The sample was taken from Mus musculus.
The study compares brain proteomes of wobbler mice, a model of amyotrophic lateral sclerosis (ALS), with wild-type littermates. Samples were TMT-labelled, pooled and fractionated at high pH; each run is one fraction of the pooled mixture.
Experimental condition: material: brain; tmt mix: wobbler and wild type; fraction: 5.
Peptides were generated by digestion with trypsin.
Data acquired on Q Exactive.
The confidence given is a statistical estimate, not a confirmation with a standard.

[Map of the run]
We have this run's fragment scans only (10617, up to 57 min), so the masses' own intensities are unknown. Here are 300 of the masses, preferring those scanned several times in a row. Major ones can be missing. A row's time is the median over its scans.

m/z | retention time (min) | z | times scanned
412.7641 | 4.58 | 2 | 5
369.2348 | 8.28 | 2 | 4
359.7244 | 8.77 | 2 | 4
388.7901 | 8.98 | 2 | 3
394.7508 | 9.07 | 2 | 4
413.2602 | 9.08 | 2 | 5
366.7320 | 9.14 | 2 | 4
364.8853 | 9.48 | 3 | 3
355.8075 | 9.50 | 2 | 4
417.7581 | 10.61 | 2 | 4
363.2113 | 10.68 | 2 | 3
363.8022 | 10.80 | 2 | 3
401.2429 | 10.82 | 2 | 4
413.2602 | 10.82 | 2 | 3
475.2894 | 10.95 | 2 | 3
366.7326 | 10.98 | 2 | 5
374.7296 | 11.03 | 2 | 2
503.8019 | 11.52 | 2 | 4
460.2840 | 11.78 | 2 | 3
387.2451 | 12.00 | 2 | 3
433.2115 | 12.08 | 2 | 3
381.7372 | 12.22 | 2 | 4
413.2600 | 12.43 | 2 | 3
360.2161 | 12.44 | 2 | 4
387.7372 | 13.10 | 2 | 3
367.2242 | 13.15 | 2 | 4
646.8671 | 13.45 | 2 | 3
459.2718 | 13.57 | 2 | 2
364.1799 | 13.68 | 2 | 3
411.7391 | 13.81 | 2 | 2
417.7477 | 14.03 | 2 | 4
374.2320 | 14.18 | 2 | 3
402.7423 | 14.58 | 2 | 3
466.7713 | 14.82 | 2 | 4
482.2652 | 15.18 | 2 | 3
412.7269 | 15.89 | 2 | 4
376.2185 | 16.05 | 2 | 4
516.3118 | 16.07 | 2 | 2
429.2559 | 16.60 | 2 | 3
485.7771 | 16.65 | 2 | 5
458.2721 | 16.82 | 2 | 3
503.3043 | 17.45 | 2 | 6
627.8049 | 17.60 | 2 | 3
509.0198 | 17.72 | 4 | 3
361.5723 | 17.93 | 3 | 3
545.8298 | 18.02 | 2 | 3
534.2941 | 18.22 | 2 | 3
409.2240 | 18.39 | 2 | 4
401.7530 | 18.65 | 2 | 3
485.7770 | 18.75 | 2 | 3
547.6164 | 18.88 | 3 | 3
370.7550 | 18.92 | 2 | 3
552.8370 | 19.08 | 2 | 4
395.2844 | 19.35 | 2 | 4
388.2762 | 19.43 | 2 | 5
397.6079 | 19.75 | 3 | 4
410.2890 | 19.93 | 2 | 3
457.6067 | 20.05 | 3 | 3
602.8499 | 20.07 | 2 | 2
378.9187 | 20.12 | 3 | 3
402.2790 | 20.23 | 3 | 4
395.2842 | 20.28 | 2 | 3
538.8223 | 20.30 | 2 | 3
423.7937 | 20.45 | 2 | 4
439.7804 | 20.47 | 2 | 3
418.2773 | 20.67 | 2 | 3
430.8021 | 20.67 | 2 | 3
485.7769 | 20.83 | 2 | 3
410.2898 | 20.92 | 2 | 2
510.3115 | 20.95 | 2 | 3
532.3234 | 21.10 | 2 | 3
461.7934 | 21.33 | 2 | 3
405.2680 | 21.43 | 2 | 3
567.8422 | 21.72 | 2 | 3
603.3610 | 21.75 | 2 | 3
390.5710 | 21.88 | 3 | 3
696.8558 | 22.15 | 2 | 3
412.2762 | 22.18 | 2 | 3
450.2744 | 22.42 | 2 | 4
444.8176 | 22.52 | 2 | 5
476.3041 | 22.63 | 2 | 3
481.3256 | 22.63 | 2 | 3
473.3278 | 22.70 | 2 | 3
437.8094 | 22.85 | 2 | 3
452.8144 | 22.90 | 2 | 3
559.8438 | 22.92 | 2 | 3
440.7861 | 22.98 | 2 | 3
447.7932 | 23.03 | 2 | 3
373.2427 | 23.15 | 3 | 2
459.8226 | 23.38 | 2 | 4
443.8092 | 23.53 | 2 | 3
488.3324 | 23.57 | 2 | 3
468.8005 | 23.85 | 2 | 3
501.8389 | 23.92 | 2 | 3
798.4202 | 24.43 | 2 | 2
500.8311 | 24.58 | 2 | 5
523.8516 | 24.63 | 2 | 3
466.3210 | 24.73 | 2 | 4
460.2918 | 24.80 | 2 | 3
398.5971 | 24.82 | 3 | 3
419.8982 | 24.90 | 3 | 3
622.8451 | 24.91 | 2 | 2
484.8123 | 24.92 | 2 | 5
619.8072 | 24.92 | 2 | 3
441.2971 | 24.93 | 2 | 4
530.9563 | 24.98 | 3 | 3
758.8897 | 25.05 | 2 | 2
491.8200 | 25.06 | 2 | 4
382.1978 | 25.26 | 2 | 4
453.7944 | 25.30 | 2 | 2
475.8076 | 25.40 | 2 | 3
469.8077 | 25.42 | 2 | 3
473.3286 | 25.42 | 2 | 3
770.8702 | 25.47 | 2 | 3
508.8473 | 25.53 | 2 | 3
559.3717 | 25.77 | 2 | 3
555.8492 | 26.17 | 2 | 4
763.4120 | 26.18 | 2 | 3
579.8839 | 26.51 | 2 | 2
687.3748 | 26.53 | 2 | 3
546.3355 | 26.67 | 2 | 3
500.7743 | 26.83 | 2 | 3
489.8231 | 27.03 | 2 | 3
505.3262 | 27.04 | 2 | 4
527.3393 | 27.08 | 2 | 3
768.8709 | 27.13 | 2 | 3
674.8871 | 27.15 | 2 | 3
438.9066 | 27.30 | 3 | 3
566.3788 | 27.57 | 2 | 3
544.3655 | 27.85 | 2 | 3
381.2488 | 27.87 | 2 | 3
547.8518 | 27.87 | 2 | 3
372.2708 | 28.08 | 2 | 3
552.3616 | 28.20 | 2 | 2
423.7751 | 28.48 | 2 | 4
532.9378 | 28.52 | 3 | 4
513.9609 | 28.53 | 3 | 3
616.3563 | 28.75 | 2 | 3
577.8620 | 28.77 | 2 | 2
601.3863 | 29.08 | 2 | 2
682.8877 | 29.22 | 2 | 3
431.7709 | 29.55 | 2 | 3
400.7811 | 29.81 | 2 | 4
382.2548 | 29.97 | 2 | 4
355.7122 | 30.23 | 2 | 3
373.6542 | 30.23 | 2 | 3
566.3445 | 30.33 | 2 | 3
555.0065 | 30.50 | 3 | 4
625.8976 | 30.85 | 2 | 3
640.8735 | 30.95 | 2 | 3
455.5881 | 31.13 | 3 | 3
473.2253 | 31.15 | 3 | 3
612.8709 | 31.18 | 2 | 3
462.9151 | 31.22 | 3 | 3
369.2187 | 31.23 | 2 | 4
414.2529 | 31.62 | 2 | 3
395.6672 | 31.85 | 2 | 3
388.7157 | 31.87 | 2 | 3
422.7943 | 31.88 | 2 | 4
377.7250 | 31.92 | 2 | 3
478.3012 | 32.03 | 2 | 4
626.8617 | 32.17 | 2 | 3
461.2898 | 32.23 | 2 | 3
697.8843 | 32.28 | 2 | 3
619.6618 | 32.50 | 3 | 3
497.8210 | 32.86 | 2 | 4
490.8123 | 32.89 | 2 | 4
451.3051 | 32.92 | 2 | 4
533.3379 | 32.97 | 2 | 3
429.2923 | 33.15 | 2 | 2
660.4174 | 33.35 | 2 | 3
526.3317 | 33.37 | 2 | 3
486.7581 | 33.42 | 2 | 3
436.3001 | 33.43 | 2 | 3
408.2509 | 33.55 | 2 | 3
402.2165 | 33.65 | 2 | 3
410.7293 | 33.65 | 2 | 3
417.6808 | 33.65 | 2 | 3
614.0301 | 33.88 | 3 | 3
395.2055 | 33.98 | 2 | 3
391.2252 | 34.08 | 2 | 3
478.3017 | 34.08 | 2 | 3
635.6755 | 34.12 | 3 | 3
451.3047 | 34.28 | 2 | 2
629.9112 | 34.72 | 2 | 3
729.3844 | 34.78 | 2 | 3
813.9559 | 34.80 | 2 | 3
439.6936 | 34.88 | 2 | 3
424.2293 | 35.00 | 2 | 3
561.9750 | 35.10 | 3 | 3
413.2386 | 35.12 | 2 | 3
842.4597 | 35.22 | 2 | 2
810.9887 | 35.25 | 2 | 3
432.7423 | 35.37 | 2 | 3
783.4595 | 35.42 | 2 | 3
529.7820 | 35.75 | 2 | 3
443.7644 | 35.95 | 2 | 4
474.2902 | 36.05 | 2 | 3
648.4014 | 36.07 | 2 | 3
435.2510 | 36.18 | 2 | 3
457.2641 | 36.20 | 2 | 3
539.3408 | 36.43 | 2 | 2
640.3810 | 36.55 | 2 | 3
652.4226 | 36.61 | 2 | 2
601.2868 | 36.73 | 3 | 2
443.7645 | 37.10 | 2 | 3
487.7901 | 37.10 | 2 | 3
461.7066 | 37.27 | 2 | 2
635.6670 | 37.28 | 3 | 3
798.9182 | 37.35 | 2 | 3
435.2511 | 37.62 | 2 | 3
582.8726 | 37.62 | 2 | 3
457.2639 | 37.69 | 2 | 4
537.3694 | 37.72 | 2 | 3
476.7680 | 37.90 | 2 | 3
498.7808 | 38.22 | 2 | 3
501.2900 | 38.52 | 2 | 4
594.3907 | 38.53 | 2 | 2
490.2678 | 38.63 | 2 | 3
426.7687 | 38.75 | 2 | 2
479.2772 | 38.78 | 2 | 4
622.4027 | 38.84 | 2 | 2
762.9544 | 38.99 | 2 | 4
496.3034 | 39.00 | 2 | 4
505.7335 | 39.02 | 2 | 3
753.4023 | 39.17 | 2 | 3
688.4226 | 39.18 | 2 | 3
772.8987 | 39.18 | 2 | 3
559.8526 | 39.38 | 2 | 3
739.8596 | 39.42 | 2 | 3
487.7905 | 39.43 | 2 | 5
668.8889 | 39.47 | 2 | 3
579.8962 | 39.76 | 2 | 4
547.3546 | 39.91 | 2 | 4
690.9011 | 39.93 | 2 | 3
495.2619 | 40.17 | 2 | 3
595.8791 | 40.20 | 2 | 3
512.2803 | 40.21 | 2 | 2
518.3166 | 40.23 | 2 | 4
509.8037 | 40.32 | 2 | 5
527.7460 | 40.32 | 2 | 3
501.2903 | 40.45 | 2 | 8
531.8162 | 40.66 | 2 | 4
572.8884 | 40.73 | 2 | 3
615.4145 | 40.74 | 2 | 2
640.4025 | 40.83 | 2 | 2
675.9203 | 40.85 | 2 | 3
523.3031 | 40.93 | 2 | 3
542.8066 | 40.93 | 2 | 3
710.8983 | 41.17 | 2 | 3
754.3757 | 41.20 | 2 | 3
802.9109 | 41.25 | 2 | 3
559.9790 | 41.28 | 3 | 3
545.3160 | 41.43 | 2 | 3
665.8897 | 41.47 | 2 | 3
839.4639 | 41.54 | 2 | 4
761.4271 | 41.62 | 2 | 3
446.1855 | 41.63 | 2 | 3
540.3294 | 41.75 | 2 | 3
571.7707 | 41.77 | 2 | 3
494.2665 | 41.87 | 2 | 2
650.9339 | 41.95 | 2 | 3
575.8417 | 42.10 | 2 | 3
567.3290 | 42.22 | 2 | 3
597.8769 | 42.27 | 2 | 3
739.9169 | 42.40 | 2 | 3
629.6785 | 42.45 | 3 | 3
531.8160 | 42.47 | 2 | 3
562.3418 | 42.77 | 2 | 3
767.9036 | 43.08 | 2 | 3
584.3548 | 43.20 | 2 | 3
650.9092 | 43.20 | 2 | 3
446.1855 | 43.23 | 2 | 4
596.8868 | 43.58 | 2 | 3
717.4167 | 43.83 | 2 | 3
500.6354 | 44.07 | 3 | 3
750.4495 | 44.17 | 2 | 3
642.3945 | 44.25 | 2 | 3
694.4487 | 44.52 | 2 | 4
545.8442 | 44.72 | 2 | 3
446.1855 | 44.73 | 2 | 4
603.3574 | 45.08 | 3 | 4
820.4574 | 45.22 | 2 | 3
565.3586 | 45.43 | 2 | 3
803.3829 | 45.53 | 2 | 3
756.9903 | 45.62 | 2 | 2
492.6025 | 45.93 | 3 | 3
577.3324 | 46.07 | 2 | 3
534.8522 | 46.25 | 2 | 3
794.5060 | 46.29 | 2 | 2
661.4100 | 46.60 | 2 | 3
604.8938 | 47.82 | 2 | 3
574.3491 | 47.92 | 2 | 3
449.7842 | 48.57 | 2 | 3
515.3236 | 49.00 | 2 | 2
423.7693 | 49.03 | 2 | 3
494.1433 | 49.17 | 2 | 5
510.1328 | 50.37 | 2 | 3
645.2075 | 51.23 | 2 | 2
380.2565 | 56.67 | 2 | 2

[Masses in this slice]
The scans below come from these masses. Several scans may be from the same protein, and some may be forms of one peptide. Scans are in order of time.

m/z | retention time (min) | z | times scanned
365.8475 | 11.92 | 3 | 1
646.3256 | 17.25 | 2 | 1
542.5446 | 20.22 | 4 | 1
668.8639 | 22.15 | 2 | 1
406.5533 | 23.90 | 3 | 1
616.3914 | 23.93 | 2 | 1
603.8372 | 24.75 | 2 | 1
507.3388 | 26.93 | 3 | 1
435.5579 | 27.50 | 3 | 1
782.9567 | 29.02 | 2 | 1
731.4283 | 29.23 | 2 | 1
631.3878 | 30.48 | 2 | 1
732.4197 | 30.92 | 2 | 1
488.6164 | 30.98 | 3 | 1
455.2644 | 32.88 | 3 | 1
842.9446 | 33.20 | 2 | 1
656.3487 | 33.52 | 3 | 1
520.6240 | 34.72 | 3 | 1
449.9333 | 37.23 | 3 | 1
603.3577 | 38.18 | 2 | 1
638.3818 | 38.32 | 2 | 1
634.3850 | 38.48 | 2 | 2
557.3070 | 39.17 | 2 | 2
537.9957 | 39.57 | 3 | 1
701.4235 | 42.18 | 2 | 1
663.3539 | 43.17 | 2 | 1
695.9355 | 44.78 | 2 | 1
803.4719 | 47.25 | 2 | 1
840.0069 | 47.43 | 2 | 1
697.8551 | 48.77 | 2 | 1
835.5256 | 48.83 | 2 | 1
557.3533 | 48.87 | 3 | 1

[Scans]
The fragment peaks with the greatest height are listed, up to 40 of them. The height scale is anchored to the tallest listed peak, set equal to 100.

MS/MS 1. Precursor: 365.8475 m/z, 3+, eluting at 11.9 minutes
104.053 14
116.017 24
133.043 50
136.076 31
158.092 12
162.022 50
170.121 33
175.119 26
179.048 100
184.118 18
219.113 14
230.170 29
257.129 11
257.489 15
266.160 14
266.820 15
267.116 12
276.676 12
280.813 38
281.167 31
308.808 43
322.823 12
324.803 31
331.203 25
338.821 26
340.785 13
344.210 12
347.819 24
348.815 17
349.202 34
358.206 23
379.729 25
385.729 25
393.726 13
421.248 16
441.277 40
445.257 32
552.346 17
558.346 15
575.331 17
Possible identities: no confident match

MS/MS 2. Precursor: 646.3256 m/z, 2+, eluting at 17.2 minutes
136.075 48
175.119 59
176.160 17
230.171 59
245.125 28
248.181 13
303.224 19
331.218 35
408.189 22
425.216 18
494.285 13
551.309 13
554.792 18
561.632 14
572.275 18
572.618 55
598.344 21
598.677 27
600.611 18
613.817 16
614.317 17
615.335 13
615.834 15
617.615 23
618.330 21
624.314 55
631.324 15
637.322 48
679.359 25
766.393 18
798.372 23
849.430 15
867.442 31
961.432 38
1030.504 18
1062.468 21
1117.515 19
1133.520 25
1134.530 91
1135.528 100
Possible identities:
1. (tmt)-TYGQSTYSR, very strong, 99%
From: 26S proteasome regulatory subunit 7 (Psmc2, P46471)
Peak annotations:
* 175.119 = y(1)
* 425.216 = y(3)
* 798.372 = y(7)
* 961.432 = y(8)
* 331.218 = b(1)
* 494.285 = b(2)
* 551.309 = b(3)
* 679.359 = b(4)
* 766.393 = b(5)
* 867.442 = b(6)
* 1030.504 = b(7)
* 245.125 = y(2)-NH3
* 408.189 = y(3)-NH3
* 849.430 = b(6)-H2O
* 303.224 = a(1)
* 637.322 = precursor-H2O++
* 136.075 = immonium Y
* 230.171 = cleaved tag

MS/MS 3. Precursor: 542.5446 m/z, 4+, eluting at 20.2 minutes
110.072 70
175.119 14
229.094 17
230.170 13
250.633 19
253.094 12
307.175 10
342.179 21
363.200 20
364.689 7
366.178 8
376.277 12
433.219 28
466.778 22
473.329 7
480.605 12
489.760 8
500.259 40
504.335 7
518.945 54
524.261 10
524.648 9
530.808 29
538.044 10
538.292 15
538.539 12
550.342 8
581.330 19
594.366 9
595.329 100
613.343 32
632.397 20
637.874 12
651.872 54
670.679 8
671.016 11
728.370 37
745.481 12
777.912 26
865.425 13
Possible identities:
1. (tmt)-SK(tmt)EEQELHDIHSTR, very strong, 99%
From: Neuronal membrane glycoprotein M6-a (Gpm6a, P35802)
Peak annotations:
* 175.119 = y(1)
* 363.200 = y(3)
* 500.259 = y(4)
* 250.633 = y(4)++
* 613.343 = y(5)
* 307.175 = y(5)++
* 728.370 = y(6)
* 364.689 = y(6)++
* 865.425 = y(7)
* 433.219 = y(7)++
* 489.760 = y(8)++
* 466.778 = b(4)++
* 530.808 = b(5)++
* 595.329 = b(6)++
* 651.872 = b(7)++
* 480.605 = b(8)+++
* 777.912 = b(9)++
* 518.945 = b(9)+++
* 538.044 = precursor-H2O++++
* 538.292 = precursor-NH3++++
* 253.094 = int(HD)
* 366.178 = int(LHD)
* 110.072 = immonium H
* 230.170 = cleaved tag
* 538.539 = precursor-NH3++++ iso1

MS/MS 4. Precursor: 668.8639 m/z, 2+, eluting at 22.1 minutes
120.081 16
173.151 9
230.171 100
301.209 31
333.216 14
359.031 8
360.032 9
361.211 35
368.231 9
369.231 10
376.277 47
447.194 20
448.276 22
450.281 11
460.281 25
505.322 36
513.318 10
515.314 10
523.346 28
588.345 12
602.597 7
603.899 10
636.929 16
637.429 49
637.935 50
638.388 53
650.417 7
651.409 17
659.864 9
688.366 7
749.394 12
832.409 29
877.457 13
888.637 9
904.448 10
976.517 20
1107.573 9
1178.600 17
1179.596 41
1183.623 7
Possible identities:
1. (tmt)-MVQEDEK(tmt), very strong, 99%
From: Rho guanine nucleotide exchange factor 9 (Arhgef9, Q3UTH8)
Peak annotations:
* 376.277 = y(1)
* 505.322 = y(2)
* 749.394 = y(4)
* 877.457 = y(5)
* 976.517 = y(6)
* 361.211 = b(1)
* 460.281 = b(2)
* 588.345 = b(3)
* 832.409 = b(5)
* 333.216 = a(1)
* 659.864 = precursor-H2O++
* 230.171 = cleaved tag

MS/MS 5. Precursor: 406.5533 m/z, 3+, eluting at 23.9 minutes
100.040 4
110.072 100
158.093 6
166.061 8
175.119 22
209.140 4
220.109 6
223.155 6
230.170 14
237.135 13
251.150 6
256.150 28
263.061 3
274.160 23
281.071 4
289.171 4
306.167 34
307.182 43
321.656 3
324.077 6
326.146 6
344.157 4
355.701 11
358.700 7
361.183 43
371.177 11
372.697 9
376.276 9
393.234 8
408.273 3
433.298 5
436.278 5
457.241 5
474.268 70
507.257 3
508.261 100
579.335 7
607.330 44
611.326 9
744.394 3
Possible identities:
1. (tmt)-YDVHLGER, very strong, 99%
From: Triacylglycerol hydrolase DDHD2 (Ddhd2, Q80Y98)
Peak annotations:
* 175.119 = y(1)
* 361.183 = y(3)
* 474.268 = y(4)
* 611.326 = y(5)
* 306.167 = y(5)++
* 355.701 = y(6)++
* 393.234 = b(1)
* 508.261 = b(2)
* 607.330 = b(3)
* 744.394 = b(4)
* 372.697 = b(4)++
* 158.093 = y(1)-NH3
* 344.157 = y(3)-NH3
* 457.241 = y(4)-NH3
* 579.335 = a(3)
* 209.140 = int(VH-CO)
* 223.155 = int(HL-CO)
* 237.135 = int(VH)
* 251.150 = int(HL)
* 110.072 = immonium H
* 230.170 = cleaved tag

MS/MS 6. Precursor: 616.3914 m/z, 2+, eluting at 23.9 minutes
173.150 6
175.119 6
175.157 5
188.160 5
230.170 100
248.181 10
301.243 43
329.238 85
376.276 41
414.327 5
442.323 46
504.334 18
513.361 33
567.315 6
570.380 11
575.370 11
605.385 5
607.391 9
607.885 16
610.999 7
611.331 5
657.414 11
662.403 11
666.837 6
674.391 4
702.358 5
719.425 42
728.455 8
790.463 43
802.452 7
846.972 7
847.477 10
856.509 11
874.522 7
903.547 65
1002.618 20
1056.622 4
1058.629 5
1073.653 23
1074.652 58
Possible identities:
1. (tmt)-VLAGSAQK(tmt), very strong, 99%
From: Pyruvate dehydrogenase E1 component subunit alpha, somatic form, mitochondrial (Pdha1, P35486)
Peak annotations:
* 376.276 = y(1)
* 504.334 = y(2)
* 575.370 = y(3)
* 662.403 = y(4)
* 719.425 = y(5)
* 790.463 = y(6)
* 903.547 = y(7)
* 329.238 = b(1)
* 442.323 = b(2)
* 513.361 = b(3)
* 570.380 = b(4)
* 657.414 = b(5)
* 728.455 = b(6)
* 856.509 = b(7)
* 301.243 = a(1)
* 414.327 = a(2)
* 607.391 = precursor-H2O++
* 607.885 = precursor-NH3++
* 230.170 = cleaved tag

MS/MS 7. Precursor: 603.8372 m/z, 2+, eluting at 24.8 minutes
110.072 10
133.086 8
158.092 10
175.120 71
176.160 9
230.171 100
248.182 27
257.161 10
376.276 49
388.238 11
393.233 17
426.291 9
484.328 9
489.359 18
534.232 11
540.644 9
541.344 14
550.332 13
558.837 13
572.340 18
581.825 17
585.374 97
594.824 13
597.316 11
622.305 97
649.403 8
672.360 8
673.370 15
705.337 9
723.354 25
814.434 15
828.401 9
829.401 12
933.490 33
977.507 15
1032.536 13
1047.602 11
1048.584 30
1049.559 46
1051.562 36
Possible identities:
1. (tmt)-YNDTPIVR, very strong, 99%
From: Metabotropic glutamate receptor 8 (Grm8, P47743) (or a close relative)
Peak annotations:
* 175.120 = y(1)
* 484.328 = y(4)
* 585.374 = y(5)
* 393.233 = b(1)
* 622.305 = b(3)
* 723.354 = b(4)
* 933.490 = b(6)
* 158.092 = y(1)-NH3
* 257.161 = y(2)-NH3
* 705.337 = b(4)-H2O
* 230.171 = cleaved tag

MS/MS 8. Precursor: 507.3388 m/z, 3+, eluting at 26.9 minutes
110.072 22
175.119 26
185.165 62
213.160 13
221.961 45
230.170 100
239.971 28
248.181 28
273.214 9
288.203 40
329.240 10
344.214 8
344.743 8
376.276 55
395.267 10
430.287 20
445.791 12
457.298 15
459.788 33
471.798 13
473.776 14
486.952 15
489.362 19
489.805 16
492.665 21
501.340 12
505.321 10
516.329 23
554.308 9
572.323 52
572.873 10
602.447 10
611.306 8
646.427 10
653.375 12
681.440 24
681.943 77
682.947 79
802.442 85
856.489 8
Possible identities:
1. (tmt)-K(tmt)TTELIK(tmt), strong, 95%
2. (tmt)-K(tmt)TTEILK(tmt), very weak, 5%
Leucine and isoleucine cannot be told apart here.
From: 1-phosphatidylinositol 4,5-bisphosphate phosphodiesterase beta-1 (Plcb1, Q9Z1B3) (or a close relative)
Peak annotations (first sequence):
* 376.276 = y(1)
* 489.362 = y(2)
* 602.447 = y(3)
* 344.743 = b(2)++
* 395.267 = b(3)++
* 459.788 = b(4)++
* 516.329 = b(5)++
* 572.873 = b(6)++
* 501.340 = precursor-H2O+++
* 230.170 = cleaved tag

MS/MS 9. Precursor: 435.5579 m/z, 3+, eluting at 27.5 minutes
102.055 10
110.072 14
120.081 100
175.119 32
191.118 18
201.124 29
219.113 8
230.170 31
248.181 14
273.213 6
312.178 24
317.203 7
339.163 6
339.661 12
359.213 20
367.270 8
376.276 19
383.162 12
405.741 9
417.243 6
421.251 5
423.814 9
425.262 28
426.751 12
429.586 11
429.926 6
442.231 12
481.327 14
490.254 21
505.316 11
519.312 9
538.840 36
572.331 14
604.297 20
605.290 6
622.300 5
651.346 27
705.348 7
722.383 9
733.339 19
Possible identities:
1. (tmt)-EMNEFIHR, very strong, 99%
From: Arginine/serine-rich protein PNISR (Pnisr, A2AJT4)
Peak annotations:
* 175.119 = y(1)
* 312.178 = y(2)
* 425.262 = y(3)
* 572.331 = y(4)
* 359.213 = b(1)
* 490.254 = b(2)
* 604.297 = b(3)
* 733.339 = b(4)
* 705.348 = a(4)
* 102.055 = immonium E
* 110.072 = immonium H
* 120.081 = immonium F
* 230.170 = cleaved tag

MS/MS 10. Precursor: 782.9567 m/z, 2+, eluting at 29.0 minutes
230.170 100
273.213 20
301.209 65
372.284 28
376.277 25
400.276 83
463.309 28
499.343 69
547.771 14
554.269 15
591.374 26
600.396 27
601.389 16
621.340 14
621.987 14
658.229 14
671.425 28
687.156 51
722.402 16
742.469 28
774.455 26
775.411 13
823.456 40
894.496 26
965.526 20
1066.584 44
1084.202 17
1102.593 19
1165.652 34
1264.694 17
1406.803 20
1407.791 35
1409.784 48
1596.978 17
Possible identities:
1. (tmt)-AVVTAATMQSK(tmt), very strong, 99%
From: Metabotropic glutamate receptor 8 (Grm8, P47743)
Peak annotations:
* 376.277 = y(1)
* 463.309 = y(2)
* 591.374 = y(3)
* 722.402 = y(4)
* 823.456 = y(5)
* 894.496 = y(6)
* 965.526 = y(7)
* 1066.584 = y(8)
* 1165.652 = y(9)
* 1264.694 = y(10)
* 301.209 = b(1)
* 400.276 = b(2)
* 499.343 = b(3)
* 600.396 = b(4)
* 671.425 = b(5)
* 742.469 = b(6)
* 1102.593 = b(9)
* 273.213 = a(1)
* 372.284 = a(2)
* 774.455 = precursor-NH3++
* 230.170 = cleaved tag

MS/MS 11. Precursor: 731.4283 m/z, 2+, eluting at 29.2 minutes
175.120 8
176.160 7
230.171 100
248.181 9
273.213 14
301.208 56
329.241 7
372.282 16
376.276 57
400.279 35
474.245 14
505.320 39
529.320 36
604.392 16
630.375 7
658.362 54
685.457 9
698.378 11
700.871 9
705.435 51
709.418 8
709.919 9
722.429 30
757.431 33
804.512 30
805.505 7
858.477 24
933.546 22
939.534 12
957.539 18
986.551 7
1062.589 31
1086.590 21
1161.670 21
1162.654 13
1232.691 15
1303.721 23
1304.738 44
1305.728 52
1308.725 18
Possible identities:
1. (tmt)-AVEEVTVEK(tmt), very strong, 99%
From: Tight junction protein 1 (Tjp1, P39447)
Peak annotations:
* 376.276 = y(1)
* 505.320 = y(2)
* 604.392 = y(3)
* 705.435 = y(4)
* 804.512 = y(5)
* 933.546 = y(6)
* 1062.589 = y(7)
* 301.208 = b(1)
* 400.279 = b(2)
* 529.320 = b(3)
* 658.362 = b(4)
* 757.431 = b(5)
* 858.477 = b(6)
* 957.539 = b(7)
* 1086.590 = b(8)
* 939.534 = b(7)-H2O
* 273.213 = a(1)
* 372.282 = a(2)
* 722.429 = precursor-H2O++
* 230.171 = cleaved tag

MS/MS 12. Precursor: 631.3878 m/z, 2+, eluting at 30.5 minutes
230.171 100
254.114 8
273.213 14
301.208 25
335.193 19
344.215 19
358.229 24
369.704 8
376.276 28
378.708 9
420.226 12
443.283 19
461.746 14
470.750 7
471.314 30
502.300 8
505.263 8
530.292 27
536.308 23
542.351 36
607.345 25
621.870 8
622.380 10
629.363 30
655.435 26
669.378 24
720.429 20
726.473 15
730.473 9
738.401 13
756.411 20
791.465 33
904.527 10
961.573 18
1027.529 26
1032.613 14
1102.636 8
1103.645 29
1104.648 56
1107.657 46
Possible identities:
1. (tmt)-AGIALAC(cam)K(tmt), very strong, 99%
From: Pyruvate dehydrogenase E1 component subunit alpha, somatic form, mitochondrial (Pdha1, P35486)
Peak annotations:
* 376.276 = y(1)
* 536.308 = y(2)
* 607.345 = y(3)
* 720.429 = y(4)
* 791.465 = y(5)
* 961.573 = y(7)
* 301.208 = b(1)
* 358.229 = b(2)
* 471.314 = b(3)
* 542.351 = b(4)
* 655.435 = b(5)
* 726.473 = b(6)
* 273.213 = a(1)
* 622.380 = precursor-H2O++
* 230.171 = cleaved tag

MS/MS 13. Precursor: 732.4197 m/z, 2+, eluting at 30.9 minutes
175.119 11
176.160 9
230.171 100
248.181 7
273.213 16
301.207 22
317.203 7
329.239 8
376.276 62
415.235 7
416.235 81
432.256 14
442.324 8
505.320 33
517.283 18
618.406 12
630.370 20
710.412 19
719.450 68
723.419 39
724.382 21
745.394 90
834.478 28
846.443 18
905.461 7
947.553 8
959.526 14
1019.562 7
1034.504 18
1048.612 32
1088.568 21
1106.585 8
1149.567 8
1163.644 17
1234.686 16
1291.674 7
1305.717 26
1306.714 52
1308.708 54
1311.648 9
Possible identities:
1. (tmt)-ADTIDTIEK(tmt), very strong, 99%
From: Ubiquitin carboxyl-terminal hydrolase 15 (Usp15, Q8R5H1)
Peak annotations:
* 376.276 = y(1)
* 505.320 = y(2)
* 618.406 = y(3)
* 719.450 = y(4)
* 834.478 = y(5)
* 1048.612 = y(7)
* 1163.644 = y(8)
* 301.207 = b(1)
* 416.235 = b(2)
* 517.283 = b(3)
* 630.370 = b(4)
* 745.394 = b(5)
* 846.443 = b(6)
* 959.526 = b(7)
* 1088.568 = b(8)
* 273.213 = a(1)
* 723.419 = precursor-H2O++
* 230.171 = cleaved tag

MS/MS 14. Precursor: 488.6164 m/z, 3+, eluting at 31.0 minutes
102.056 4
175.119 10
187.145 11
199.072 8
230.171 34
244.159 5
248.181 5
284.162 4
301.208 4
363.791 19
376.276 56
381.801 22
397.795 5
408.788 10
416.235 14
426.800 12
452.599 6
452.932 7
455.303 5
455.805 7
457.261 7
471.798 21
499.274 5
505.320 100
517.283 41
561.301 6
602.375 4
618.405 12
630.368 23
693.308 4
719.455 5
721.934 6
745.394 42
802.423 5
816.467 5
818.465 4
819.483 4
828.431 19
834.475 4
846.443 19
Same neutral mass as scan 13, in a different charge state and at about the same time. Shared peaks include scan 13's b(4), b(5), b(6), y(1), y(2), y(3), y(4) and y(5).
Possible identities:
1. (tmt)-ADTIDTIEK(tmt), very strong, 99%
From: Ubiquitin carboxyl-terminal hydrolase 15 (Usp15, Q8R5H1)
Peak annotations:
* 376.276 = y(1)
* 505.320 = y(2)
* 618.405 = y(3)
* 719.455 = y(4)
* 834.475 = y(5)
* 301.208 = b(1)
* 416.235 = b(2)
* 517.283 = b(3)
* 630.368 = b(4)
* 745.394 = b(5)
* 846.443 = b(6)
* 244.159 = y(2)-H2O++
* 816.467 = y(5)-H2O
* 499.274 = b(3)-H2O
* 828.431 = b(6)-H2O
* 602.375 = a(4)
* 102.056 = immonium E
* 230.171 = cleaved tag

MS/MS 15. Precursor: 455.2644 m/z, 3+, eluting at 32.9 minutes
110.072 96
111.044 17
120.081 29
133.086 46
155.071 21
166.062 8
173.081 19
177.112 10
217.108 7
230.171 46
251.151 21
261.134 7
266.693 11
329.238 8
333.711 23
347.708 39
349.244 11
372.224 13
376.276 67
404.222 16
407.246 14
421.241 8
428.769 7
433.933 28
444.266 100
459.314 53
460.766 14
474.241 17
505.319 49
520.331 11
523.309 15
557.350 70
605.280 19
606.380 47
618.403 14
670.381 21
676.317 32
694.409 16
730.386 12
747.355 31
Possible identities:
1. (tmt)-VDLHFM(ox)K(tmt), very strong, 99%
From: Sodium-driven chloride bicarbonate exchanger (Slc4a10, Q5DTL9) (or a close relative)
Peak annotations:
* 376.276 = y(1)
* 523.309 = y(2)
* 670.381 = y(3)
* 404.222 = y(4)++
* 460.766 = y(5)++
* 329.238 = b(1)
* 444.266 = b(2)
* 557.350 = b(3)
* 694.409 = b(4)
* 347.708 = b(4)++
* 421.241 = b(5)++
* 459.314 = y(2)-CH4SO
* 606.380 = y(3)-CH4SO
* 372.224 = y(4)-CH4SO++
* 428.769 = y(5)-CH4SO++
* 433.933 = precursor-CH4SO+++
* 251.151 = int(LH)
* 110.072 = immonium H
* 120.081 = immonium F
* 230.171 = cleaved tag

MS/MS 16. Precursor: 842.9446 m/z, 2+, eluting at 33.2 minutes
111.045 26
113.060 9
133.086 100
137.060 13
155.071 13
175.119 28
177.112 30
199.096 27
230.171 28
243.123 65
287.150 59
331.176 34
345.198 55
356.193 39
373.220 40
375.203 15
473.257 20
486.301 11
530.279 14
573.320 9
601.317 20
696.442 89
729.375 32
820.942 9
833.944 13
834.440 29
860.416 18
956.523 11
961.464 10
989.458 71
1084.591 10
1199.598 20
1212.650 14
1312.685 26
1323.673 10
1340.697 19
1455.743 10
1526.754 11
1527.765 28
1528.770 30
Possible identities:
1. (tmt)-DQGAQMEPLLPTR, very strong, 99%
From: Sodium-driven chloride bicarbonate exchanger (Slc4a10, Q5DTL9)
Peak annotations:
* 175.119 = y(1)
* 373.220 = y(3)
* 486.301 = y(4)
* 696.442 = y(6)
* 956.523 = y(8)
* 1084.591 = y(9)
* 1212.650 = y(11)
* 1340.697 = y(12)
* 345.198 = b(1)
* 473.257 = b(2)
* 530.279 = b(3)
* 601.317 = b(4)
* 729.375 = b(5)
* 860.416 = b(6)
* 989.458 = b(7)
* 1199.598 = b(9)
* 1312.685 = b(10)
* 356.193 = y(3)-NH3
* 1323.673 = y(12)-NH3
* 573.320 = a(4)
* 961.464 = a(7)
* 833.944 = precursor-H2O++
* 834.440 = precursor-NH3++
* 230.171 = cleaved tag

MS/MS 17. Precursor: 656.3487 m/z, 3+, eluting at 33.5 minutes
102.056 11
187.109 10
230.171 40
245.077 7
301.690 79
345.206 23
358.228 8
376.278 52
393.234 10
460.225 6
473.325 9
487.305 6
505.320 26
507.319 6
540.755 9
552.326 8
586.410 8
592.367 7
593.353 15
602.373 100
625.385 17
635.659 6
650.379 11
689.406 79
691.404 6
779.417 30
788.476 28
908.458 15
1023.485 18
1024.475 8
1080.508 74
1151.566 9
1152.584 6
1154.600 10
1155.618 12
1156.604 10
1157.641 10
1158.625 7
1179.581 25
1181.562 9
Possible identities:
1. (tmt)-YLSGEEN(deam)GVVSPEK(tmt), very strong, 99%
From: 1-phosphatidylinositol 4,5-bisphosphate phosphodiesterase beta-1 (Plcb1, Q9Z1B3)
Peak annotations:
* 376.278 = y(1)
* 505.320 = y(2)
* 602.373 = y(3)
* 301.690 = y(3)++
* 689.406 = y(4)
* 345.206 = y(4)++
* 788.476 = y(5)
* 393.234 = b(1)
* 593.353 = b(3)
* 650.379 = b(4)
* 779.417 = b(5)
* 908.458 = b(6)
* 1023.485 = b(7)
* 1080.508 = b(8)
* 1179.581 = b(9)
* 487.305 = y(2)-H2O
* 187.109 = int(VS)
* 245.077 = int(EN(deam))
* 102.056 = immonium E
* 230.171 = cleaved tag

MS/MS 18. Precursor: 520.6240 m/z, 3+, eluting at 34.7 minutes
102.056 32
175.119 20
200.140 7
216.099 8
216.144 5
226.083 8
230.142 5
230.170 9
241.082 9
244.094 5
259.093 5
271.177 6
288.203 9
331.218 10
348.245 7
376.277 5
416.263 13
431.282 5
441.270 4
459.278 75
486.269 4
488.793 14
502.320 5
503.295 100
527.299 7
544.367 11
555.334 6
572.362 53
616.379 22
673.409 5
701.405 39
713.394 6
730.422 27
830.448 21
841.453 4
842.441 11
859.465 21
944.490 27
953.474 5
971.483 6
Possible identities:
1. (tmt)-TQLEENISQLR, very strong, 99%
From: MICOS complex subunit Mic26 (Apoo, Q9DCZ4)
Peak annotations:
* 175.119 = y(1)
* 288.203 = y(2)
* 416.263 = y(3)
* 503.295 = y(4)
* 616.379 = y(5)
* 730.422 = y(6)
* 859.465 = y(7)
* 331.218 = b(1)
* 459.278 = b(2)
* 572.362 = b(3)
* 701.405 = b(4)
* 830.448 = b(5)
* 944.490 = b(6)
* 271.177 = y(2)-NH3
* 486.269 = y(4)-NH3
* 713.394 = y(6)-NH3
* 841.453 = y(7)-H2O
* 842.441 = y(7)-NH3
* 971.483 = y(8)-NH3
* 441.270 = b(2)-H2O
* 555.334 = b(3)-NH3
* 431.282 = a(2)
* 544.367 = a(3)
* 673.409 = a(4)
* 216.099 = int(SQ)
* 226.083 = int(EN-H2O)
* 241.082 = int(EE-H2O)
* 244.094 = int(EN)
* 259.093 = int(EE)
* 102.056 = immonium E
* 230.170 = cleaved tag

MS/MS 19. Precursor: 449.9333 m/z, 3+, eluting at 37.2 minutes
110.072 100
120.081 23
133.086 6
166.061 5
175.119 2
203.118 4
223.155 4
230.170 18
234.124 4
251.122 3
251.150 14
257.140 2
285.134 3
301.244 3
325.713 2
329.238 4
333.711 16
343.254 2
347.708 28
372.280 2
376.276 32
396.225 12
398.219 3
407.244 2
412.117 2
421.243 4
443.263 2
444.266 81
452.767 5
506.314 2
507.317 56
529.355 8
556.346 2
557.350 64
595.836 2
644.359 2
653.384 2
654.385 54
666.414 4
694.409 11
Against scan 15, this peptide measures about 15.99 Da lighter. Shared peaks include that scan's b(1), b(2), b(3), b(4), b(4)++, b(5)++ and y(1). Shifted by that mass, divided by the ion's charge: scan 15's y(2) to 507.317, y(3) to 654.385, y(4)++ to 396.225, y(5)++ to 452.767.
Possible identities:
1. (tmt)-VDLHFMK(tmt), very strong, 99%
From: Sodium-driven chloride bicarbonate exchanger (Slc4a10, Q5DTL9) (or a close relative)
Peak annotations:
* 376.276 = y(1)
* 507.317 = y(2)
* 654.385 = y(3)
* 396.225 = y(4)++
* 452.767 = y(5)++
* 329.238 = b(1)
* 444.266 = b(2)
* 557.350 = b(3)
* 694.409 = b(4)
* 347.708 = b(4)++
* 421.243 = b(5)++
* 301.244 = a(1)
* 529.355 = a(3)
* 666.414 = a(4)
* 223.155 = int(LH-CO)
* 251.150 = int(LH)
* 257.140 = int(HF-CO)
* 285.134 = int(HF)
* 398.219 = int(LHF)
* 110.072 = immonium H
* 120.081 = immonium F
* 230.170 = cleaved tag

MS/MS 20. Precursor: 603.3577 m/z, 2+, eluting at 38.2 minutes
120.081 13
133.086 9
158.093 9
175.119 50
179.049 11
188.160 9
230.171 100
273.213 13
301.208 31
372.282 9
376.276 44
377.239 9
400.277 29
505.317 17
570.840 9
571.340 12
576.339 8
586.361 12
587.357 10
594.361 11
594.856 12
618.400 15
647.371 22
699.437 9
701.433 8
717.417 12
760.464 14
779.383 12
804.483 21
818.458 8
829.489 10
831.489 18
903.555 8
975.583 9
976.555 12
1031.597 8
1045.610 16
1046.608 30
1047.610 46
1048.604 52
Possible identities:
1. (tmt)-FQAALALSR, strong, 90%
From: KIF-binding protein (Kifbp, Q6ZPU9)
Peak annotations:
* 175.119 = y(1)
* 701.433 = y(7)
* 829.489 = y(8)
* 377.239 = b(1)
* 576.339 = b(3)
* 647.371 = b(4)
* 760.464 = b(5)
* 831.489 = b(6)
* 1031.597 = b(8)
* 158.093 = y(1)-NH3
* 594.361 = precursor-H2O++
* 594.856 = precursor-NH3++
* 120.081 = immonium F
* 230.171 = cleaved tag

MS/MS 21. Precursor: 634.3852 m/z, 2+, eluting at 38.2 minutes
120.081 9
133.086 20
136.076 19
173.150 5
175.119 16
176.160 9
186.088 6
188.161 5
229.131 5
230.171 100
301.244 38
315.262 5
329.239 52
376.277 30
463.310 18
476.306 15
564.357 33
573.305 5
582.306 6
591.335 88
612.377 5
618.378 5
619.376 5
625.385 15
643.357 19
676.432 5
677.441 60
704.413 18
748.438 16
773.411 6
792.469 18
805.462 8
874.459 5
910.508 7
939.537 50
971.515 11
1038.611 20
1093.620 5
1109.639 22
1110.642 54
Possible identities:
1. (tmt)-VFDITSK(tmt), very strong, 99%
From: Vacuolar protein sorting-associated protein 41 homolog (Vps41, Q5KU39)
Peak annotations:
* 376.277 = y(1)
* 463.310 = y(2)
* 564.357 = y(3)
* 677.441 = y(4)
* 792.469 = y(5)
* 939.537 = y(6)
* 329.239 = b(1)
* 476.306 = b(2)
* 591.335 = b(3)
* 704.413 = b(4)
* 805.462 = b(5)
* 301.244 = a(1)
* 625.385 = precursor-H2O++
* 120.081 = immonium F
* 230.171 = cleaved tag

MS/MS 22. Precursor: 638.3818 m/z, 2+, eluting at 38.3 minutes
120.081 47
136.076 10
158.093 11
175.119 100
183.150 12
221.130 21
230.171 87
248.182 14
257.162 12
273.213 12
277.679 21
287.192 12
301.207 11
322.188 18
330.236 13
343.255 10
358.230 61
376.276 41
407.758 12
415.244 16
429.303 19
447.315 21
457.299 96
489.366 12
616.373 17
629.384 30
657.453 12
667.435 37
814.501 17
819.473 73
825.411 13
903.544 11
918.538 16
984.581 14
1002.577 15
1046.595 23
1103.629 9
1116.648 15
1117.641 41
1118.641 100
Possible identities:
1. (tmt)-GAVPLFSTVR, very strong, 99%
From: Protein TANC2 (Tanc2, A2A690)
Peak annotations:
* 175.119 = y(1)
* 819.473 = y(7)
* 918.538 = y(8)
* 287.192 = b(1)
* 358.230 = b(2)
* 457.299 = b(3)
* 667.435 = b(5)
* 814.501 = b(6)
* 1002.577 = b(8)
* 158.093 = y(1)-NH3
* 257.162 = y(2)-NH3
* 984.581 = b(8)-H2O
* 330.236 = a(2)
* 429.303 = a(3)
* 629.384 = precursor-H2O++
* 120.081 = immonium F
* 230.171 = cleaved tag

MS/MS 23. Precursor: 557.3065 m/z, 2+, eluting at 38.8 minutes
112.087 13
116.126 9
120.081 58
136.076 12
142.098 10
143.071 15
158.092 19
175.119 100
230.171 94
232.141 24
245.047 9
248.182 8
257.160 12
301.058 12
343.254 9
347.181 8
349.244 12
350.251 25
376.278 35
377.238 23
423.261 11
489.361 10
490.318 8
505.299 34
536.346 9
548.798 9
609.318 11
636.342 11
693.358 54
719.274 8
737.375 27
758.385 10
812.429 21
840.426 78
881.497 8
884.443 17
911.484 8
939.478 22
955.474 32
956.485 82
Possible identities:
1. (tmt)-FQMGFVR, very strong, 99%
From: Rho guanine nucleotide exchange factor 9 (Arhgef9, Q3UTH8)
Peak annotations:
* 175.119 = y(1)
* 609.318 = y(5)
* 737.375 = y(6)
* 377.238 = b(1)
* 505.299 = b(2)
* 636.342 = b(3)
* 693.358 = b(4)
* 840.426 = b(5)
* 158.092 = y(1)-NH3
* 257.160 = y(2)-NH3
* 349.244 = a(1)
* 812.429 = a(5)
* 548.798 = precursor-NH3++
* 112.087 = immonium R-NH3
* 120.081 = immonium F
* 230.171 = cleaved tag

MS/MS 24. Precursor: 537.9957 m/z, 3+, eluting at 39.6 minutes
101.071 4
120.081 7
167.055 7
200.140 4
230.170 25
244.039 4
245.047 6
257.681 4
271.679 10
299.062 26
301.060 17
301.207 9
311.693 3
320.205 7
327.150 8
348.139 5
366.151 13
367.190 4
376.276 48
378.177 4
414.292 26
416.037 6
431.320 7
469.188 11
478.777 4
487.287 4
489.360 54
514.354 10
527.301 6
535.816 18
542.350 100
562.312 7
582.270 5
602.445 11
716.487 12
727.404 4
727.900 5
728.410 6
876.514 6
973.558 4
Possible identities:
1. (tmt)-ALQPPC(cam)NLLK(tmt), very strong, 99%
From: Long-chain-fatty-acid--CoA ligase 6 (Acsl6, Q91WC3)
Peak annotations:
* 376.276 = y(1)
* 489.360 = y(2)
* 602.445 = y(3)
* 716.487 = y(4)
* 876.514 = y(5)
* 487.287 = y(6)++
* 535.816 = y(7)++
* 301.207 = b(1)
* 414.292 = b(2)
* 542.350 = b(3)
* 478.777 = y(6)-NH3++
* 527.301 = y(7)-NH3++
* 514.354 = a(3)
* 469.188 = int(PPC(cam)N)
* 582.270 = int(PPC(cam)NL)
* 101.071 = immonium Q
* 230.170 = cleaved tag

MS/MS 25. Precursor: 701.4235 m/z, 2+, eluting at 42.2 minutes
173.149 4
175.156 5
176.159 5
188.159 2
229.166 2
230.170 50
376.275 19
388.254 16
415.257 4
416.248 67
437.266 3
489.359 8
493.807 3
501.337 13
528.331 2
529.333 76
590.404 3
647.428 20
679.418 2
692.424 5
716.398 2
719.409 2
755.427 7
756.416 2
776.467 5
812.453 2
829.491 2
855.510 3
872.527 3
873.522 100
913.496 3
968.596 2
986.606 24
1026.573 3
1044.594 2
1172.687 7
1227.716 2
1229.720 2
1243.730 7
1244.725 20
Possible identities:
1. (tmt)-WLPEGTLK(tmt), very strong, 99%
From: Long-chain-fatty-acid--CoA ligase 6 (Acsl6, Q91WC3)
Peak annotations:
* 376.275 = y(1)
* 489.359 = y(2)
* 590.404 = y(3)
* 647.428 = y(4)
* 776.467 = y(5)
* 873.522 = y(6)
* 437.266 = y(6)++
* 986.606 = y(7)
* 493.807 = y(7)++
* 416.248 = b(1)
* 529.333 = b(2)
* 755.427 = b(4)
* 812.453 = b(5)
* 913.496 = b(6)
* 1026.573 = b(7)
* 855.510 = y(6)-H2O
* 968.596 = y(7)-H2O
* 388.254 = a(1)
* 501.337 = a(2)
* 692.424 = precursor-H2O++
* 230.170 = cleaved tag

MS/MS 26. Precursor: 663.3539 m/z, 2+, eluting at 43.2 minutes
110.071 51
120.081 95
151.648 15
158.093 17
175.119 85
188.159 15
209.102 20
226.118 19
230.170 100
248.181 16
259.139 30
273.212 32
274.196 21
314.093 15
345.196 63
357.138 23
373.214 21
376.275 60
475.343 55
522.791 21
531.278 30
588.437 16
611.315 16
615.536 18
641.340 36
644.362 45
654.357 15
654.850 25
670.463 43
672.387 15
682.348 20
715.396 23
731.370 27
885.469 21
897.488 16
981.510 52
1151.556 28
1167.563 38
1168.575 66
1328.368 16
Possible identities:
1. (tmt)-DWLASTFTR, very strong, 98%
From: Dual specificity calcium/calmodulin-dependent 3',5'-cyclic nucleotide phosphodiesterase 1A (Pde1a, Q61481) (or a close relative)
Peak annotations:
* 175.119 = y(1)
* 611.315 = y(5)
* 682.348 = y(6)
* 981.510 = y(8)
* 345.196 = b(1)
* 531.278 = b(2)
* 644.362 = b(3)
* 715.396 = b(4)
* 158.093 = y(1)-NH3
* 259.139 = y(2)-NH3
* 885.469 = b(6)-H2O
* 654.357 = precursor-H2O++
* 654.850 = precursor-NH3++
* 120.081 = immonium F
* 230.170 = cleaved tag

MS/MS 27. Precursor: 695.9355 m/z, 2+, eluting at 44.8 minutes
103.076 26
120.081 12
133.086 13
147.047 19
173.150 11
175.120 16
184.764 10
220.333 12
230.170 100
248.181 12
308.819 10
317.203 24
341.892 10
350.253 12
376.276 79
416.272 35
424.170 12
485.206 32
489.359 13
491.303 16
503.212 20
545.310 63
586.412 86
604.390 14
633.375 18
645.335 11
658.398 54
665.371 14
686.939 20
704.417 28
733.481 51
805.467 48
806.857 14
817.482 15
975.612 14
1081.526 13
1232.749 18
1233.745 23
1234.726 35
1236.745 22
Possible identities:
1. (tmt)-SVEIFPLK(tmt), very strong, 99%
From: Family with sequence similarity 171, member A1 (Fam171a1, A2ATK9)
Peak annotations:
* 376.276 = y(1)
* 489.359 = y(2)
* 586.412 = y(3)
* 733.481 = y(4)
* 975.612 = y(6)
* 317.203 = b(1)
* 416.272 = b(2)
* 545.310 = b(3)
* 658.398 = b(4)
* 805.467 = b(5)
* 686.939 = precursor-H2O++
* 120.081 = immonium F
* 230.170 = cleaved tag

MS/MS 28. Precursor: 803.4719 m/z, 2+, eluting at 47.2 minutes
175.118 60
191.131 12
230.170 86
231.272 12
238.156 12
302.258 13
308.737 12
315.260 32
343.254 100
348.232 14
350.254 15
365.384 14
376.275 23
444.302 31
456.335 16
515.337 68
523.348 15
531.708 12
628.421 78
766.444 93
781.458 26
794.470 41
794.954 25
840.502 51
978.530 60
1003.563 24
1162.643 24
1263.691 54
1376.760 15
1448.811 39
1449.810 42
Possible identities:
1. (tmt)-LTALPDYTLTLR, very strong, 99%
From: Neuroligin-3 (Nlgn3, Q8BYM5)
Peak annotations:
* 175.118 = y(1)
* 766.444 = y(6)
* 978.530 = y(8)
* 1162.643 = y(10)
* 1263.691 = y(11)
* 343.254 = b(1)
* 444.302 = b(2)
* 515.337 = b(3)
* 628.421 = b(4)
* 840.502 = b(6)
* 1003.563 = b(7)
* 315.260 = a(1)
* 794.470 = precursor-H2O++
* 794.954 = precursor-NH3++
* 230.170 = cleaved tag

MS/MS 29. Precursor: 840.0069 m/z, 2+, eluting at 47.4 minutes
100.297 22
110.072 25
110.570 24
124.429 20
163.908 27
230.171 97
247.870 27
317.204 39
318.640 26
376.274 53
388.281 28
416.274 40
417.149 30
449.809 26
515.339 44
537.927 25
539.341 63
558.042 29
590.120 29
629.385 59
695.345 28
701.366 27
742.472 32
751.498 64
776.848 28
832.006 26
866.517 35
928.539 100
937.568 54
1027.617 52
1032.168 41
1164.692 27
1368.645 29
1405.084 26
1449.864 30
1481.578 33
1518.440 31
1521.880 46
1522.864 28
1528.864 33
Possible identities:
1. (tmt)-SVVNLADVIYK(tmt), very strong, 99%
From: Disintegrin and metalloproteinase domain-containing protein 11 (Adam11, Q9R1V4)
Peak annotations:
* 376.274 = y(1)
* 539.341 = y(2)
* 751.498 = y(4)
* 866.517 = y(5)
* 937.568 = y(6)
* 1164.692 = y(8)
* 317.204 = b(1)
* 416.274 = b(2)
* 515.339 = b(3)
* 629.385 = b(4)
* 742.472 = b(5)
* 928.539 = b(7)
* 1027.617 = b(8)
* 388.281 = a(2)
* 230.171 = cleaved tag

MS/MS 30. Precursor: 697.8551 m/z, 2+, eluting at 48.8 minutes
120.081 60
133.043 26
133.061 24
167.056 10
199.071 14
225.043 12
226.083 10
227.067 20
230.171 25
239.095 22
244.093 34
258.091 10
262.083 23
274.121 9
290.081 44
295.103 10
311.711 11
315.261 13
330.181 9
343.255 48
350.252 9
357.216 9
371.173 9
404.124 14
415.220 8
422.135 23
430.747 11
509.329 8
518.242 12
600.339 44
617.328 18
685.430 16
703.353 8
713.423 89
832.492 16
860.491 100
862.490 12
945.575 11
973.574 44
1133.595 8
Possible identities:
1. (tmt)-LPC(cam)IFIC(cam)EN, very strong, 99%
From: Pyruvate dehydrogenase E1 component subunit alpha, somatic form, mitochondrial (Pdha1, P35486)
Peak annotations:
* 133.061 = y(1)
* 422.135 = y(3)
* 343.255 = b(1)
* 600.339 = b(3)
* 713.423 = b(4)
* 860.491 = b(5)
* 973.574 = b(6)
* 244.093 = y(2)-H2O
* 404.124 = y(3)-H2O
* 315.261 = a(1)
* 685.430 = a(4)
* 832.492 = a(5)
* 945.575 = a(6)
* 258.091 = int(PC(cam))
* 274.121 = int(C(cam)I)
* 290.081 = int(C(cam)E)
* 371.173 = int(PC(cam)I)
* 518.242 = int(PC(cam)IF)
* 120.081 = immonium F
* 133.043 = immonium C(cam)
* 230.171 = cleaved tag

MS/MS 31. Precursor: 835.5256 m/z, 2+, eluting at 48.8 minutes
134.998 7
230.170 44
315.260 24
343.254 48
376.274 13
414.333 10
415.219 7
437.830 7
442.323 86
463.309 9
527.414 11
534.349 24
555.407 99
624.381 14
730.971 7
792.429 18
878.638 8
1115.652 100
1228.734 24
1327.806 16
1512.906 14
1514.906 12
Possible identities:
1. (tmt)-IVIPLIEEASK(tmt), very strong, 99%
From: Dual specificity calcium/calmodulin-dependent 3',5'-cyclic nucleotide phosphodiesterase 1A (Pde1a, Q61481)
Peak annotations:
* 376.274 = y(1)
* 463.309 = y(2)
* 534.349 = y(3)
* 792.429 = y(5)
* 1115.652 = y(8)
* 1228.734 = y(9)
* 1327.806 = y(10)
* 343.254 = b(1)
* 442.323 = b(2)
* 555.407 = b(3)
* 315.260 = a(1)
* 414.333 = a(2)
* 527.414 = a(3)
* 230.170 = cleaved tag

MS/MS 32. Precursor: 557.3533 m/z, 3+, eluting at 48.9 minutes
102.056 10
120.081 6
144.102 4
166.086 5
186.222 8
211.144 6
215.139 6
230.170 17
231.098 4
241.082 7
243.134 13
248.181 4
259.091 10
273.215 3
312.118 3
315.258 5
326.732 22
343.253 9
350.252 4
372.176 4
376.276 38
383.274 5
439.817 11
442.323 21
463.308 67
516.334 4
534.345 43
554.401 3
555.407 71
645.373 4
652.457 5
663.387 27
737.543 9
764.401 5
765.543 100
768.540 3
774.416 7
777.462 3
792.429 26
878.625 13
The same neutral mass as scan 31, in a different charge state and at about the same time. The peaks in common include that scan's b(1), b(2), b(3), y(1), y(2), y(3) and y(5).
Possible identities:
1. (tmt)-IVIPLIEEASK(tmt), very strong, 99%
From: Dual specificity calcium/calmodulin-dependent 3',5'-cyclic nucleotide phosphodiesterase 1A (Pde1a, Q61481)
Peak annotations:
* 376.276 = y(1)
* 463.308 = y(2)
* 534.345 = y(3)
* 663.387 = y(4)
* 792.429 = y(5)
* 343.253 = b(1)
* 442.323 = b(2)
* 555.407 = b(3)
* 652.457 = b(4)
* 765.543 = b(5)
* 878.625 = b(6)
* 516.334 = y(3)-H2O
* 645.373 = y(4)-H2O
* 774.416 = y(5)-H2O
* 315.258 = a(1)
* 211.144 = int(IP)
* 215.139 = int(IE-CO)
* 231.098 = int(EE-CO)
* 241.082 = int(EE-H2O)
* 243.134 = int(IE)
* 259.091 = int(EE)
* 372.176 = int(IEE)
* 102.056 = immonium E
* 230.170 = cleaved tag

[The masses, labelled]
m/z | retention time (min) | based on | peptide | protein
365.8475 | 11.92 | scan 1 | unlabelled | -
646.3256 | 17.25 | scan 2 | (tmt)-TYGQSTYSR | Psmc2
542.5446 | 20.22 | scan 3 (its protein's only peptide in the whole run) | (tmt)-SK(tmt)EEQELHDIHSTR | Gpm6a (rests on one peptide)
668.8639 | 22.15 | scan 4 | (tmt)-MVQEDEK(tmt) | Arhgef9
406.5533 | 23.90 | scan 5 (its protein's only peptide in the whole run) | (tmt)-YDVHLGER | Ddhd2 (rests on one peptide)
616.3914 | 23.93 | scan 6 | (tmt)-VLAGSAQK(tmt) | Pdha1
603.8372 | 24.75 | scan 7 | (tmt)-YNDTPIVR | Grm8 (or a close relative)
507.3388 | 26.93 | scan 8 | (tmt)-K(tmt)TTELIK(tmt) | Plcb1 (or a close relative)
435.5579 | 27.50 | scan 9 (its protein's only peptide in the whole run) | (tmt)-EMNEFIHR | Pnisr (rests on one peptide)
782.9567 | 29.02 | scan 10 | (tmt)-AVVTAATMQSK(tmt) | Grm8
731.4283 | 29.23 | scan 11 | (tmt)-AVEEVTVEK(tmt) | Tjp1
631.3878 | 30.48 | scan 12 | (tmt)-AGIALAC(cam)K(tmt) | Pdha1
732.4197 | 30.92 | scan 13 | (tmt)-ADTIDTIEK(tmt) | Usp15
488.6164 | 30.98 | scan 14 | (tmt)-ADTIDTIEK(tmt) | Usp15
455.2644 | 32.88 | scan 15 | (tmt)-VDLHFM(ox)K(tmt) | Slc4a10 (or a close relative)
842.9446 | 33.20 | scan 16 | (tmt)-DQGAQMEPLLPTR | Slc4a10
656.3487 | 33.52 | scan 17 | (tmt)-YLSGEEN(deam)GVVSPEK(tmt) | Plcb1
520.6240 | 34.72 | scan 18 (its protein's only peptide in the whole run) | (tmt)-TQLEENISQLR | Apoo (rests on one peptide)
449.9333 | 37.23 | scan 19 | (tmt)-VDLHFMK(tmt) | Slc4a10 (or a close relative)
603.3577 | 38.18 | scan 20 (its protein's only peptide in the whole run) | (tmt)-FQAALALSR | Kifbp (rests on one peptide)
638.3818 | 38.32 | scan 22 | (tmt)-GAVPLFSTVR | Tanc2
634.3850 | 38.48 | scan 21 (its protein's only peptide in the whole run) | (tmt)-VFDITSK(tmt) | Vps41 (rests on one peptide)
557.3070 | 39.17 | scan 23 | (tmt)-FQMGFVR | Arhgef9
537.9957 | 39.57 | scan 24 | (tmt)-ALQPPC(cam)NLLK(tmt) | Acsl6
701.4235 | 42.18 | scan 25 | (tmt)-WLPEGTLK(tmt) | Acsl6
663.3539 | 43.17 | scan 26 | (tmt)-DWLASTFTR | Pde1a (or a close relative)
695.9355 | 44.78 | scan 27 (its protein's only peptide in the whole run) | (tmt)-SVEIFPLK(tmt) | Fam171a1 (rests on one peptide)
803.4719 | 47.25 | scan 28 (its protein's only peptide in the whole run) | (tmt)-LTALPDYTLTLR | Nlgn3 (rests on one peptide)
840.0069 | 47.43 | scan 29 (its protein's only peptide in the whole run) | (tmt)-SVVNLADVIYK(tmt) | Adam11 (rests on one peptide)
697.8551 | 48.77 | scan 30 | (tmt)-LPC(cam)IFIC(cam)EN | Pdha1
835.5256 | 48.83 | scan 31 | (tmt)-IVIPLIEEASK(tmt) | Pde1a
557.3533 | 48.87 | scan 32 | (tmt)-IVIPLIEEASK(tmt) | Pde1a

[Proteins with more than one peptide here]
- Scans 4 and 23: 2 peptides of Rho guanine nucleotide exchange factor 9 (Arhgef9, Q3UTH8). These scans cover residues 158-164 and 426-432 of its 516 residues.
- Scans 6, 12 and 30: 3 peptides of Pyruvate dehydrogenase E1 component subunit alpha, somatic form, mitochondrial (Pdha1, P35486). These scans cover residues 11-18, 175-182 and 216-224 of its 390 residues.
- Scans 7 and 10: 2 peptides of Metabotropic glutamate receptor 8 (Grm8, P47743). These scans cover residues 608-615 and 858-868 of its 908 residues. 1 of the peptides could also come from a close relative.
- Scans 8 and 17: 2 peptides of 1-phosphatidylinositol 4,5-bisphosphate phosphodiesterase beta-1 (Plcb1, Q9Z1B3). These scans cover residues 298-311 and 940-946 of its 1216 residues. 1 of the peptides could also come from a close relative.
- Scans 15, 16 and 19: 2 peptides of Sodium-driven chloride bicarbonate exchanger (Slc4a10, Q5DTL9). These scans cover residues 5-17 and 317-323 of its 1118 residues. 1 of the peptides could also come from a close relative.
- Scans 24 and 25: 2 peptides of Long-chain-fatty-acid--CoA ligase 6 (Acsl6, Q91WC3). These scans cover residues 50-59 and 544-551 of its 697 residues.
- Scans 26, 31 and 32: 2 peptides of Dual specificity calcium/calmodulin-dependent 3',5'-cyclic nucleotide phosphodiesterase 1A (Pde1a, Q61481). These scans cover residues 95-103 and 439-449 of its 545 residues. 1 of the peptides could also come from a close relative.